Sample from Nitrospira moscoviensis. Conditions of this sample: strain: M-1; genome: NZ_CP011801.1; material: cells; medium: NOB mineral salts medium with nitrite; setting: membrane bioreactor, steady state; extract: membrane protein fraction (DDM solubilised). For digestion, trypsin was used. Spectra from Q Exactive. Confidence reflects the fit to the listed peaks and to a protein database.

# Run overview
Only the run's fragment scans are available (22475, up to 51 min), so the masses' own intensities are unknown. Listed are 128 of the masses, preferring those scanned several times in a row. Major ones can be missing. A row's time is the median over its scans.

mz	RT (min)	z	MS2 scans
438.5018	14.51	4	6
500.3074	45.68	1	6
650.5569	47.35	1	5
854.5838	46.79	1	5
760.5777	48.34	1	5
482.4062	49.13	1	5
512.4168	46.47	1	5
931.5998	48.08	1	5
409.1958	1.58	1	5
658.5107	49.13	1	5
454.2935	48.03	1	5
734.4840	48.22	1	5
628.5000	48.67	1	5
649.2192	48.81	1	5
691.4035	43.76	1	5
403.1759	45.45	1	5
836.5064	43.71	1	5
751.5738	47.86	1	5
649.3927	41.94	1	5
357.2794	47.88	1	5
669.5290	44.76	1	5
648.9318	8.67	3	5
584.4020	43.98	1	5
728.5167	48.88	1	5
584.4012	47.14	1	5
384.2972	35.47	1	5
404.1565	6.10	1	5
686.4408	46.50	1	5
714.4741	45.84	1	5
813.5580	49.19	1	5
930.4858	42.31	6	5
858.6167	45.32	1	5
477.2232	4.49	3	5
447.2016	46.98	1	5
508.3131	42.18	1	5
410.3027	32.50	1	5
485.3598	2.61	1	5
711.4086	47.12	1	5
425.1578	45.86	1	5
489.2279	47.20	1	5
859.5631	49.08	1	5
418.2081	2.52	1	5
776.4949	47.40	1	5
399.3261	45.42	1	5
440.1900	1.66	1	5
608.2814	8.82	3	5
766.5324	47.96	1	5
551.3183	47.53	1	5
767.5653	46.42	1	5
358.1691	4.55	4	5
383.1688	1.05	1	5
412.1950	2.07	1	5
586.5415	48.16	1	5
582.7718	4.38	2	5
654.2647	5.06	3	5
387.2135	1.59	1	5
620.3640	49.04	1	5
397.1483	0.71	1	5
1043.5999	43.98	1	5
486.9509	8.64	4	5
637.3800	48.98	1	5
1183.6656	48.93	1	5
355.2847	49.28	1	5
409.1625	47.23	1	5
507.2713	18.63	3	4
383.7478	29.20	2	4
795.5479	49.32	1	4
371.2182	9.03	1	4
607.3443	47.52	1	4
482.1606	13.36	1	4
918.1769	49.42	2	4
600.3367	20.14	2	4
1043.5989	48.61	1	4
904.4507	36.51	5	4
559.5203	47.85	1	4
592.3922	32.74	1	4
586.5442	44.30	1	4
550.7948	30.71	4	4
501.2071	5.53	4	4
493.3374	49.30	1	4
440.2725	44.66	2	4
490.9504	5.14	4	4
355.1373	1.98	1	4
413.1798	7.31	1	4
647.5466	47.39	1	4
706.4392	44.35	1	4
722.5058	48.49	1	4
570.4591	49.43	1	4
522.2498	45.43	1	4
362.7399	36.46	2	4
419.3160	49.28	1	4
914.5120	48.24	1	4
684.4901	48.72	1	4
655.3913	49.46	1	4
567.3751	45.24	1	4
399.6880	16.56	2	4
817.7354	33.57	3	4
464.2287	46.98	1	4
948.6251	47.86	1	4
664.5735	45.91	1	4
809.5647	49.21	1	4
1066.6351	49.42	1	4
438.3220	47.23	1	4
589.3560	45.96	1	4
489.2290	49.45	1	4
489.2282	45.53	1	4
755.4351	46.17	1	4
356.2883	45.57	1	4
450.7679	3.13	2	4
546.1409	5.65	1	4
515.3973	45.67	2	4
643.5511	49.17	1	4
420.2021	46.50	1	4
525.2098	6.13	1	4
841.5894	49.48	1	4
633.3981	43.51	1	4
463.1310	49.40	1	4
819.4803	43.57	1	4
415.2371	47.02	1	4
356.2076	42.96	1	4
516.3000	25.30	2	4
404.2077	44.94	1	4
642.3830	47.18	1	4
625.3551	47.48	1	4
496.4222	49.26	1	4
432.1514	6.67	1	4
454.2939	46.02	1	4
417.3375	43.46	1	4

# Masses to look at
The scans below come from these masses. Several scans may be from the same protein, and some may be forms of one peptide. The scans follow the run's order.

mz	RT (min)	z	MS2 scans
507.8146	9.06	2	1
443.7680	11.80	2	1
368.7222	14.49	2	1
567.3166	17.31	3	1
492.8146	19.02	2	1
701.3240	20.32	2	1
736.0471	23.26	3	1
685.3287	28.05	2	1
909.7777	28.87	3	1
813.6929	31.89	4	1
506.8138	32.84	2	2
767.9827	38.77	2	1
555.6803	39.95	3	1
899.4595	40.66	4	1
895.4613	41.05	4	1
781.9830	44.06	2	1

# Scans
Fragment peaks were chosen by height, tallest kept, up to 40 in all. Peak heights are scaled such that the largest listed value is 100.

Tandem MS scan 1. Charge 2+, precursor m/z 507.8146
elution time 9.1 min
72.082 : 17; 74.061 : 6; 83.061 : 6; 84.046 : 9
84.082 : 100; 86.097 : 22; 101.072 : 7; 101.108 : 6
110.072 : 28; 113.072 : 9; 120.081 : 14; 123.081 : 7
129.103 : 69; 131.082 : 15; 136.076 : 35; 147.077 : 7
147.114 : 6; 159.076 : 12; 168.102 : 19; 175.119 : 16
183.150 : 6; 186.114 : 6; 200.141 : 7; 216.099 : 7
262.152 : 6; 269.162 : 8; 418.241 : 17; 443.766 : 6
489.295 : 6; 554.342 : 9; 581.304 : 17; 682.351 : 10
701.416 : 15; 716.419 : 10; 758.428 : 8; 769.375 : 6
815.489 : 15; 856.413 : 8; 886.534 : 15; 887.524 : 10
Ion assignments:
* 147.11 = y1
* 489.30 = y3
* 716.42 = y5
* 815.49 = y6
* 886.53 = y7
* 443.77 = y7^2
* 200.14 = b2
* 129.10 = y1-H2O
* 101.11 = a1
* 72.08 = Imm-V
* 84.08 = Imm-K-NH3
* 86.10 = Imm-L/I
Putative peptide: KAVNLWRK 99%
Source protein: Putative Mercuric reductase (NITMOv2_1011, A0A0K2G917)
Likely also present: ASSSTYGVSR, 2+, precursor 507.75. Ions: b2 159.08, y1 175.12, y2 262.15, y4 418.24, y5 581.30, y6 682.35, y8 856.41

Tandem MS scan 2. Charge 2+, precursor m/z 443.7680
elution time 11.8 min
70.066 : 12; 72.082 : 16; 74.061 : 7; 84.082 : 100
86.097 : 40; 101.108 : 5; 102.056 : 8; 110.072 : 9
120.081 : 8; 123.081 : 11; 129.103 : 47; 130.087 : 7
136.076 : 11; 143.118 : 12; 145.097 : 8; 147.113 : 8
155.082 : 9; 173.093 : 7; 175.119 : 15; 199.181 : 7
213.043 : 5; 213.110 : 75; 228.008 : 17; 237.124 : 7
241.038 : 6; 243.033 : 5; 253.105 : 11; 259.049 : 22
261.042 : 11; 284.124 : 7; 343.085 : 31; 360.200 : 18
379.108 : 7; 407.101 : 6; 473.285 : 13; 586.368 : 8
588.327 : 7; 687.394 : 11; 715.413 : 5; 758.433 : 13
Relative to scan 1, this peptide measures about 128.09 Da lighter. Shifted by that mass: that scan's y5 to 588.33 (y4 here), y6 to 687.39 (y5 here), y7 to 758.43 (y6 here).
Ion assignments:
* 175.12 = y1
* 588.33 = y4
* 687.39 = y5
* 758.43 = y6
* 101.11 = a1
* 72.08 = Imm-V
* 84.08 = Imm-K-NH3
* 86.10 = Imm-L/I
Putative peptide: KAVNLWR 98%
Source protein: Putative Mercuric reductase (NITMOv2_1011, A0A0K2G917)

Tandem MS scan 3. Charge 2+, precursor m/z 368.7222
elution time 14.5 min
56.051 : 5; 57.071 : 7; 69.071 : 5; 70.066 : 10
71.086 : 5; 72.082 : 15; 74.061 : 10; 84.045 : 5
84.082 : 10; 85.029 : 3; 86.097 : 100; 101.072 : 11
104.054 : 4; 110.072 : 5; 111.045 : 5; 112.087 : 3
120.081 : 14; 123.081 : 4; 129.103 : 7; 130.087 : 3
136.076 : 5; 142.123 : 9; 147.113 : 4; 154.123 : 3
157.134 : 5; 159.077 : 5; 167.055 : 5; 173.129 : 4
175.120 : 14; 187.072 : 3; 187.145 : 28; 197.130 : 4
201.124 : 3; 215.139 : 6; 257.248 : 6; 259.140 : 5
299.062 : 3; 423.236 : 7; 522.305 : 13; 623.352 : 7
Ion assignments: none made
Putative peptide: unidentified

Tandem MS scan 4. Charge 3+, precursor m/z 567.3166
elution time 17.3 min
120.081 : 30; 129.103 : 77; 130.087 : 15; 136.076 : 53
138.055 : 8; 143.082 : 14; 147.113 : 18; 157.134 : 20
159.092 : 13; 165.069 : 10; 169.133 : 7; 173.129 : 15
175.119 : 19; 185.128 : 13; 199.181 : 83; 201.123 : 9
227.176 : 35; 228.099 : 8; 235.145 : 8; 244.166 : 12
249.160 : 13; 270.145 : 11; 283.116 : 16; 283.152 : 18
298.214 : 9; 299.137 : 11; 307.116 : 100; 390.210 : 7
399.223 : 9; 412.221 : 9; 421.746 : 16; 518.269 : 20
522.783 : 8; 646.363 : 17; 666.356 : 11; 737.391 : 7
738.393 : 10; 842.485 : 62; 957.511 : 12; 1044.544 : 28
Ion assignments:
* 175.12 = y1
* 390.21 = y3
* 518.27 = y4
* 646.36 = y5
* 842.49 = y7
* 421.75 = y7^2
* 957.51 = y8
* 1044.54 = y9
* 666.36 = y12^2
* 737.39 = y14^2
* 227.18 = b2
* 298.21 = b3
* 199.18 = a2
Putative peptide: ILAASSLSDPVKQQSR 99%
Source protein: Putative nickel insertion protein (NITMOv2_0483, A0A0K2G7U4)

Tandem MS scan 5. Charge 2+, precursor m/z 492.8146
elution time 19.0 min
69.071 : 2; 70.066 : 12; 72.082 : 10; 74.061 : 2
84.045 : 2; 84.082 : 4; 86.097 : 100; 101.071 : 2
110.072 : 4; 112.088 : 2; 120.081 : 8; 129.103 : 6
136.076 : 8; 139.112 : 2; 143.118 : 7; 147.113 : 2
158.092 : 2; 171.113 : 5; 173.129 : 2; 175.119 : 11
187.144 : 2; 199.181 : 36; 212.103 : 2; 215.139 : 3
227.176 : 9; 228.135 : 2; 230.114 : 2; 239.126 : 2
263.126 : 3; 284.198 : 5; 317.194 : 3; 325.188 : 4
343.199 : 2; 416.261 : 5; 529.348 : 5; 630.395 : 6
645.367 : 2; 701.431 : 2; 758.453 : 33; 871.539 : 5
Ion assignments:
* 175.12 = y1
* 317.19 = y3
* 416.26 = y4
* 529.35 = y5
* 630.40 = y6
* 701.43 = y7
* 758.45 = y8
* 871.54 = y9
* 227.18 = b2
* 284.20 = b3
* 158.09 = y1-NH3
* 199.18 = a2
* 143.12 = LG-CO internal
* 171.11 = LG internal
* 187.14 = TI-CO internal
* 212.10 = GAT-H2O internal
* 215.14 = TI internal
* 230.11 = GAT internal
* 343.20 = LGAT internal
* 72.08 = Imm-V
* 74.06 = Imm-T
* 86.10 = Imm-L/I
* 112.09 = Imm-R-NH3
Putative peptide: ILGATIVAAR 99%
Source protein: Putative Mercuric reductase (NITMOv2_1011, A0A0K2G917)

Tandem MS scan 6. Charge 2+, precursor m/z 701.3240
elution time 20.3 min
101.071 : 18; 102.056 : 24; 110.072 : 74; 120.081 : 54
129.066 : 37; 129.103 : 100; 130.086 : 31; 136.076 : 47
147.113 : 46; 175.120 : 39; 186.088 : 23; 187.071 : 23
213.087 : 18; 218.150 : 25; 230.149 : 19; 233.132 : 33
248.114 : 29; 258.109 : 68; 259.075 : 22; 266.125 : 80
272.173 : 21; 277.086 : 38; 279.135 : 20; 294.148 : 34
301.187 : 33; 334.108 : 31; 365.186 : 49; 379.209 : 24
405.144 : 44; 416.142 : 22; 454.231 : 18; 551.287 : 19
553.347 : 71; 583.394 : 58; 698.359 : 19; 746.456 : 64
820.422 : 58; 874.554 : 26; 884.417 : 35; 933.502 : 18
Ion assignments:
* 147.11 = y1
* 294.15 = y2
* 365.19 = y3
* 551.29 = y5
* 698.36 = y6
* 884.42 = y8
* 129.07 = b2
* 258.11 = b3
* 405.14 = b4
* 129.10 = y1-H2O
* 130.09 = y1-NH3
* 230.15 = y2-CH4SO
* 301.19 = y3-CH4SO
* 820.42 = y8-CH4SO
* 933.50 = y9-CH4SO
* 454.23 = b5-CH4SO
* 101.07 = a2
* 334.11 = GEM[+15.9949] internal
* 102.06 = Imm-E
* 120.08 = Imm-F
Putative peptide: AGEM[+15.9949]IGEFSVAM[+15.9949]K 99%
Source protein: Putative Mercuric reductase (NITMOv2_1011, A0A0K2G917)
Likely also present: ANDDLKYPLVVR, 2+, precursor 701.89. Ions: y1 175.12, b2 186.09, b4 416.14, y5 583.39, y6 746.46, y7 874.55

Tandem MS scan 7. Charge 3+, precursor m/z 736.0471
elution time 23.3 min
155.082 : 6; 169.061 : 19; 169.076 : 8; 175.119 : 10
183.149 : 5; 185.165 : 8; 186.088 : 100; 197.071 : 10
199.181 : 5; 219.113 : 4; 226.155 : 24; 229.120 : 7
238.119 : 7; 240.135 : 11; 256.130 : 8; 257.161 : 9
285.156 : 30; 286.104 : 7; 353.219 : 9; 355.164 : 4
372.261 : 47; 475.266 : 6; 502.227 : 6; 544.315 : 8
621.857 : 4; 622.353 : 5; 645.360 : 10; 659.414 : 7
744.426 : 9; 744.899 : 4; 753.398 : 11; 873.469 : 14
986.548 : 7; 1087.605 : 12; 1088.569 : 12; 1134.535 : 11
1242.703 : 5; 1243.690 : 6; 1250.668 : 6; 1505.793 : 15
Ion assignments:
* 372.26 = y3
* 544.32 = y5
* 645.36 = y6
* 744.43 = y7
* 873.47 = y8
* 986.55 = y9
* 1087.61 = y10
* 1250.67 = y11
* 1505.79 = y14
* 753.40 = y14^2
* 186.09 = b2
* 285.16 = b3
* 169.06 = b2-NH3
* 257.16 = a3
* 155.08 = PG internal
* 226.16 = PK internal
* 229.12 = ID internal
* 238.12 = TPG-H2O internal
* 256.13 = TPG internal
Putative peptide: ANVIDSTPGTYTIEVTGDPKK 99%
Source protein: Acetolactate synthase small subunit (ilvH, A0A0K2G8V2)

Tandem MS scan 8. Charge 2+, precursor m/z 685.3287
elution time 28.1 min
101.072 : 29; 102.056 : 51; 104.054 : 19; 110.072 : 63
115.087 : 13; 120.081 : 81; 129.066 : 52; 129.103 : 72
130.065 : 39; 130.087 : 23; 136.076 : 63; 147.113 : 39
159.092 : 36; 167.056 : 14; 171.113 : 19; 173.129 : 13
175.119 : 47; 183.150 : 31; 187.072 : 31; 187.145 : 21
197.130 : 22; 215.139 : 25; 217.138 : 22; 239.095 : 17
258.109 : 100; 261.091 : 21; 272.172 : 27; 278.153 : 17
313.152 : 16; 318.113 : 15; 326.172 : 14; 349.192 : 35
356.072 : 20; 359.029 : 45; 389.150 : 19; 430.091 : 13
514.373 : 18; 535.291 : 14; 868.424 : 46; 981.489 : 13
Compared with scan 6, this peptide measures about 31.99 Da lighter. Recurring here: that scan's b2, b3 and y1.
Ion assignments:
* 147.11 = y1
* 278.15 = y2
* 349.19 = y3
* 535.29 = y5
* 868.42 = y8
* 129.07 = b2
* 258.11 = b3
* 389.15 = b4
* 129.10 = y1-H2O
* 130.09 = y1-NH3
* 101.07 = a2
* 318.11 = GEM internal
* 102.06 = Imm-E
* 104.05 = Imm-M
* 120.08 = Imm-F
Putative peptide: AGEMIGEFSVAMK 99%
Source protein: Putative Mercuric reductase (NITMOv2_1011, A0A0K2G917)

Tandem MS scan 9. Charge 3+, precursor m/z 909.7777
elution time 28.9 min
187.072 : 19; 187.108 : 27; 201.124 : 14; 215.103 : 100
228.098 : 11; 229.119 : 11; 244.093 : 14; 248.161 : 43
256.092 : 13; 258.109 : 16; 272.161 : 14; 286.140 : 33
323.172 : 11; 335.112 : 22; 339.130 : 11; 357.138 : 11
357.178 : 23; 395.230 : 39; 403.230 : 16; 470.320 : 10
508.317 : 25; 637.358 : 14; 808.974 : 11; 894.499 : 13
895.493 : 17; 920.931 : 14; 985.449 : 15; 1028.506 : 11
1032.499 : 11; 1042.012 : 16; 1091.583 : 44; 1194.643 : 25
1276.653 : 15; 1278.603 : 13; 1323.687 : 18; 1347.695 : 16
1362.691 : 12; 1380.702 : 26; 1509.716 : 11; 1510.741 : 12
Ion assignments:
* 248.16 = y2
* 395.23 = y3
* 508.32 = y4
* 637.36 = y5
* 894.50 = y8
* 1194.64 = y11
* 1323.69 = y12
* 1380.70 = y13
* 215.10 = b2
* 286.14 = b3
* 1362.69 = y13-H2O
* 1032.50 = y19-H2O^2
* 187.11 = a2
* 187.07 = DA internal
* 201.12 = TV internal
* 229.12 = VE internal
* 244.09 = DQ internal
* 258.11 = QE internal
* 272.16 = TGL internal
Putative peptide: VDASTGLLESDQEGEGDKGTVELFTK at M+2 50%; VDASTGLLESDQ[+0.9840]EGEGDKGTVELFTK at M+1 40%
A deamidated peptide is hard to tell from a heavier isotope of the unmodified one.
Source protein: Penicillin-binding protein 1A (mrcA, A0A0K2GID9)

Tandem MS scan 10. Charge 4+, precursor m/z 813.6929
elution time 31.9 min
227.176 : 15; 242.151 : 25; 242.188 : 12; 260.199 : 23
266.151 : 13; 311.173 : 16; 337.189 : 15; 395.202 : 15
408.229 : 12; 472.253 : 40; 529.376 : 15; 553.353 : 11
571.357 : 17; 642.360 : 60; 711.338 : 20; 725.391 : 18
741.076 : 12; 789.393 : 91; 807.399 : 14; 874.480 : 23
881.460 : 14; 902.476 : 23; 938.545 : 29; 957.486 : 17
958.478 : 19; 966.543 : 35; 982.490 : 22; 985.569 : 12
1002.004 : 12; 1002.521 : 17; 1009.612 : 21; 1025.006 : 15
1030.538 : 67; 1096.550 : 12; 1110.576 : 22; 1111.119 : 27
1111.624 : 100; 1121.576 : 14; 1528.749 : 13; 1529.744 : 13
Ion assignments:
* 260.20 = y2
* 529.38 = y5
* 1111.62 = y11
* 1111.12 = y23^2
* 741.08 = y23^3
* 472.25 = b4
* 642.36 = b6
* 789.39 = b7
* 395.20 = b7^2
* 902.48 = b8
* 1030.54 = b9
* 242.19 = y2-H2O
* 725.39 = b7-CH4SO
* 966.54 = b9-CH4SO
* 1110.58 = b10-NH3
* 874.48 = a8
* 242.15 = LQ internal
* 266.15 = PPA internal
* 311.17 = PAAA internal
* 337.19 = PPAA internal
Putative peptide: RTVDIGM[+15.9949]LQPPAAASTDGTLKPGDLAEGIVLK at M+1 90%
Source protein: Penicillin-binding protein 1A (mrcA, A0A0K2GID9)

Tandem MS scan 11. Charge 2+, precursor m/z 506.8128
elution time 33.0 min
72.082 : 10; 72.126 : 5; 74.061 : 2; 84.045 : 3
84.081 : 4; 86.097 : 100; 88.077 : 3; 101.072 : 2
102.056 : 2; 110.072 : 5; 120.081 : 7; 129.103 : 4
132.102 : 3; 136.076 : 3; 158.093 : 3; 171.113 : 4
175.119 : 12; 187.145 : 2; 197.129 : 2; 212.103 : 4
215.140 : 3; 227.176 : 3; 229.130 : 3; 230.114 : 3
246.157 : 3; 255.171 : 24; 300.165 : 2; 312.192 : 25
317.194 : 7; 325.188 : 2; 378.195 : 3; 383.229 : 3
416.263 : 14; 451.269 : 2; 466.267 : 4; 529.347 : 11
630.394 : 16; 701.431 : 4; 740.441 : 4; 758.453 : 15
Relative to scan 5, this peptide measures about 28.00 Da heavier. Shared peaks include that scan's y1, y3, y4, y5, y6, y7 and y8. Shifted by that mass: scan 5's b2 to 255.17, b3 to 312.19.
Ion assignments:
* 175.12 = y1
* 246.16 = y2
* 317.19 = y3
* 416.26 = y4
* 529.35 = y5
* 630.39 = y6
* 701.43 = y7
* 758.45 = y8
* 255.17 = b2
* 312.19 = b3
* 383.23 = b4
* 158.09 = y1-NH3
* 229.13 = y2-NH3
* 300.17 = y3-NH3
* 740.44 = y8-H2O
* 466.27 = b5-H2O
* 227.18 = a2
* 171.11 = LG internal
* 187.15 = TI-CO internal
* 197.13 = TI-H2O internal
* 212.10 = GAT-H2O internal
* 215.14 = TI internal
* 230.11 = GAT internal
* 72.08 = Imm-V
* 74.06 = Imm-T
* 86.10 = Imm-L/I
Putative peptide: [+27.9949]-ILGATIVAAR 85%
Source protein: Putative Mercuric reductase (NITMOv2_1011, A0A0K2G917)

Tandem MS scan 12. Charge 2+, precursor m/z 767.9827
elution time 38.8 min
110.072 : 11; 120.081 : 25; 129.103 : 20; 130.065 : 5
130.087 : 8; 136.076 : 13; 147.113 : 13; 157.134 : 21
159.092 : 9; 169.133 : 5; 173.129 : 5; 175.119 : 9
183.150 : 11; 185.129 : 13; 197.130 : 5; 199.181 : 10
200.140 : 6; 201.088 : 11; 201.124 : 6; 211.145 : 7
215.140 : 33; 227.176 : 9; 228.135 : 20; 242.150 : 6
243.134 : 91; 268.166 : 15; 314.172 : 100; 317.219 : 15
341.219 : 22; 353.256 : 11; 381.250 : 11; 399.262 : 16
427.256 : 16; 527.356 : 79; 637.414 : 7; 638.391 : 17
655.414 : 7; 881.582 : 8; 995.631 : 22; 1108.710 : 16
Ion assignments:
* 147.11 = y1
* 317.22 = y3
* 527.36 = y5
* 655.41 = y6
* 881.58 = y8
* 995.63 = y9
* 1108.71 = y10
* 243.13 = b2
* 314.17 = b3
* 427.26 = b4
* 129.10 = y1-H2O
* 130.09 = y1-NH3
* 638.39 = y6-NH3
* 215.14 = a2
* 399.26 = a4
* 157.13 = AI-CO internal
* 183.15 = PL-CO internal
* 185.13 = AI internal
* 199.18 = II-CO internal
* 200.14 = IN-CO internal
* 201.09 = EA internal
* 211.15 = PL internal
* 227.18 = II internal
* 228.14 = IN internal
* 242.15 = LQ internal
* 268.17 = PLG internal
* 341.22 = IIN internal
* 381.25 = PLGI internal
Putative peptide: IEAIINLLQPLGIK 99%
Source protein: Acetolactate synthase small subunit (ilvH, A0A0K2G8V2)

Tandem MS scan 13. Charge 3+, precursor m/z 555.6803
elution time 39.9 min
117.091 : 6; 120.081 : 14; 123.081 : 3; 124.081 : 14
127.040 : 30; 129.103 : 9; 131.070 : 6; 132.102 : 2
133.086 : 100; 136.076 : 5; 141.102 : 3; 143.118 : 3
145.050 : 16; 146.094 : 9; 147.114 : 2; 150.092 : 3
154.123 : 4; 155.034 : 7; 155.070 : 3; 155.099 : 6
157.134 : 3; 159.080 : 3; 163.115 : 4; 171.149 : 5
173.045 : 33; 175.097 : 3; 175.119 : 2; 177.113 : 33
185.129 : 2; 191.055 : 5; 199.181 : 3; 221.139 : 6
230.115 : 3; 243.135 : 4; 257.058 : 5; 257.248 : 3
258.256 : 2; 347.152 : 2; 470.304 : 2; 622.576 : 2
Ion assignments: none made
Putative peptide: none found

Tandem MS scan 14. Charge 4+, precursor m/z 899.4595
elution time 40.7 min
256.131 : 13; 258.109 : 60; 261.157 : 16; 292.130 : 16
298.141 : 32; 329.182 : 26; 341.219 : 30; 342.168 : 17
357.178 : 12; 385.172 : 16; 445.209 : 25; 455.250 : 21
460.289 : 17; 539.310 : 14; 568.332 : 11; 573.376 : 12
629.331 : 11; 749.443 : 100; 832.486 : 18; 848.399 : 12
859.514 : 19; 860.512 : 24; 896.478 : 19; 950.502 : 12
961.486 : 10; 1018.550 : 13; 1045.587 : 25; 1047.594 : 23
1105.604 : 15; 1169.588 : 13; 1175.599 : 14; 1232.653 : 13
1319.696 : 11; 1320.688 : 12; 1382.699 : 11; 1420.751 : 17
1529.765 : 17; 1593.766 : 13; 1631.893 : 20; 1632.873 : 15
Ion assignments:
* 539.31 = y4
* 749.44 = y6
* 896.48 = y7
* 1169.59 = y9
* 1593.77 = y12
* 1175.60 = y18^2
* 258.11 = b3
* 357.18 = b4
* 832.49 = y7-CH4SO
* 1382.70 = y11-CH4SO
* 1529.77 = y12-CH4SO
* 329.18 = a4
* 256.13 = SPA internal
* 298.14 = PAE internal
* 341.22 = LNL internal
* 385.17 = SPAE internal
* 445.21 = PAEF internal
* 629.33 = PAEFLA internal
Putative peptide: AEGVSPAEFLATATLWDKIFNYSWM[+15.9949]PLNLHR at M+1 90%
Source protein: Uncharacterized protein (NITMOv2_0732, A0A0K2G884)

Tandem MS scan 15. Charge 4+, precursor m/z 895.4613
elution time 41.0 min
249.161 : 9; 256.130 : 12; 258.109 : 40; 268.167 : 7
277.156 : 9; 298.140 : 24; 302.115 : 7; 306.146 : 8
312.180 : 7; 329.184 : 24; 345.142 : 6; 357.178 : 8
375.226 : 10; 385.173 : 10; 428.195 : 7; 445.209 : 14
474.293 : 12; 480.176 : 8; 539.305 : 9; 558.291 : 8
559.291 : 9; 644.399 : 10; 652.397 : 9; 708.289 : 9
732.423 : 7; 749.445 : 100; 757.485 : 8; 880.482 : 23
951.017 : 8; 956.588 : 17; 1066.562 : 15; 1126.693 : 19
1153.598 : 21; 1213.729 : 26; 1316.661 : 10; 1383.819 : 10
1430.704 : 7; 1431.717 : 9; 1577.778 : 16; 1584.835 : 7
Ion assignments:
* 312.18 = y2
* 539.31 = y4
* 652.40 = y5
* 749.45 = y6
* 375.23 = y6^2
* 880.48 = y7
* 1066.56 = y8
* 1153.60 = y9
* 1316.66 = y10
* 1430.70 = y11
* 1577.78 = y12
* 258.11 = b3
* 357.18 = b4
* 732.42 = y6-NH3
* 329.18 = a4
* 256.13 = SPA internal
* 298.14 = PAE internal
* 302.12 = WD internal
* 385.17 = SPAE internal
* 445.21 = PAEF internal
* 558.29 = PAEFL internal
* 559.29 = PAEFL internal M+1
* 1431.72 = y11 M+1
Putative peptide: AEGVSPAEFLATATLWDKIFNYSWMPLNLHR at M+1 90%
Source protein: Uncharacterized protein (NITMOv2_0732, A0A0K2G884)

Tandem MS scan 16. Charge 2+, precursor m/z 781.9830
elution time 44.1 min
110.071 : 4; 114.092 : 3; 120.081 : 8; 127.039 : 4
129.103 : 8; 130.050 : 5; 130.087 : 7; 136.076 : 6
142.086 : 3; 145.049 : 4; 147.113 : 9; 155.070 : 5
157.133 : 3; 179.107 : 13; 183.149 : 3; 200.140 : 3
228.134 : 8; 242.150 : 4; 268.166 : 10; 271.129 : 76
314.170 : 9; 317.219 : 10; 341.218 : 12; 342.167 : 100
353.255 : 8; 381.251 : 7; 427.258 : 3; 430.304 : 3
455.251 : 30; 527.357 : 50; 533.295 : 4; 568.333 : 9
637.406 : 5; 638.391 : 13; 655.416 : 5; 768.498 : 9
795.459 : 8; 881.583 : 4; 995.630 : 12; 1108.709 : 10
Against scan 12, this peptide measures about 28.00 Da heavier. The peaks in common include scan 12's y1, y3, y5, y6, y8, y9 and y10. Shifted by that mass: that scan's b2 to 271.13, b3 to 342.17, b4 to 455.25.
Ion assignments:
* 147.11 = y1
* 317.22 = y3
* 430.30 = y4
* 527.36 = y5
* 655.42 = y6
* 768.50 = y7
* 881.58 = y8
* 995.63 = y9
* 1108.71 = y10
* 142.09 = b1
* 271.13 = b2
* 342.17 = b3
* 455.25 = b4
* 568.33 = b5
* 795.46 = b7
* 129.10 = y1-H2O
* 130.09 = y1-NH3
* 638.39 = y6-NH3
* 114.09 = a1
* 314.17 = a3
* 427.26 = a4
* 200.14 = IN-CO internal
* 228.13 = IN internal
* 242.15 = LQ internal
* 268.17 = PLG internal
* 341.22 = IIN internal
* 381.25 = PLGI internal
Putative peptide: [+27.9949]-IEAIINLLQPLGIK 90%
Source protein: Acetolactate synthase small subunit (ilvH, A0A0K2G8V2)

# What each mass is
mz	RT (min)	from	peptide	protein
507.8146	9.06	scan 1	KAVNLWRK	Putative Mercuric reductase (A0A0K2G917)
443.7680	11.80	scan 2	KAVNLWR	Putative Mercuric reductase (A0A0K2G917)
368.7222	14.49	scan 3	unknown	-
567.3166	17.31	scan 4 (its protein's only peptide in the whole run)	ILAASSLSDPVKQQSR	Putative nickel insertion protein (A0A0K2G7U4) (rests on one peptide)
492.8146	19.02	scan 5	ILGATIVAAR	Putative Mercuric reductase (A0A0K2G917)
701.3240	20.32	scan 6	AGEM[+15.9949]IGEFSVAM[+15.9949]K	Putative Mercuric reductase (A0A0K2G917)
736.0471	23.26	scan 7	ANVIDSTPGTYTIEVTGDPKK	ilvH
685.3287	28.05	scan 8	AGEMIGEFSVAMK	Putative Mercuric reductase (A0A0K2G917)
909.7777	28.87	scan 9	VDASTGLLESDQEGEGDKGTVELFTK at M+2 (uncertain)	mrcA
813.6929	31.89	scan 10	RTVDIGM[+15.9949]LQPPAAASTDGTLKPGDLAEGIVLK at M+1	mrcA
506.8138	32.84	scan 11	[+27.9949]-ILGATIVAAR	Putative Mercuric reductase (A0A0K2G917)
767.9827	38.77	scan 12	IEAIINLLQPLGIK	ilvH
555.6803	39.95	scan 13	unknown	-
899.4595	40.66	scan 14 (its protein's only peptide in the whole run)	AEGVSPAEFLATATLWDKIFNYSWM[+15.9949]PLNLHR at M+1	Uncharacterized protein (A0A0K2G884) (rests on one peptide)
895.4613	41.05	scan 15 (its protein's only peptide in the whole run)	AEGVSPAEFLATATLWDKIFNYSWMPLNLHR at M+1	Uncharacterized protein (A0A0K2G884) (rests on one peptide)
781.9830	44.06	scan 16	[+27.9949]-IEAIINLLQPLGIK	ilvH

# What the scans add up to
- Scans 1, 2, 5, 6, 8 and 11: 4 peptides of Putative Mercuric reductase (NITMOv2_1011, A0A0K2G917). These scans cover residues 444-466 and 490-497 of its 517 residues.
- Scans 7, 12 and 16: 2 peptides of Acetolactate synthase small subunit (ilvH, A0A0K2G8V2). These scans cover residues 110-144 of its 172 residues.
- Scans 9 and 10: 2 peptides of Penicillin-binding protein 1A (mrcA, A0A0K2GID9). These scans cover residues 338-369 and 741-766 of its 800 residues.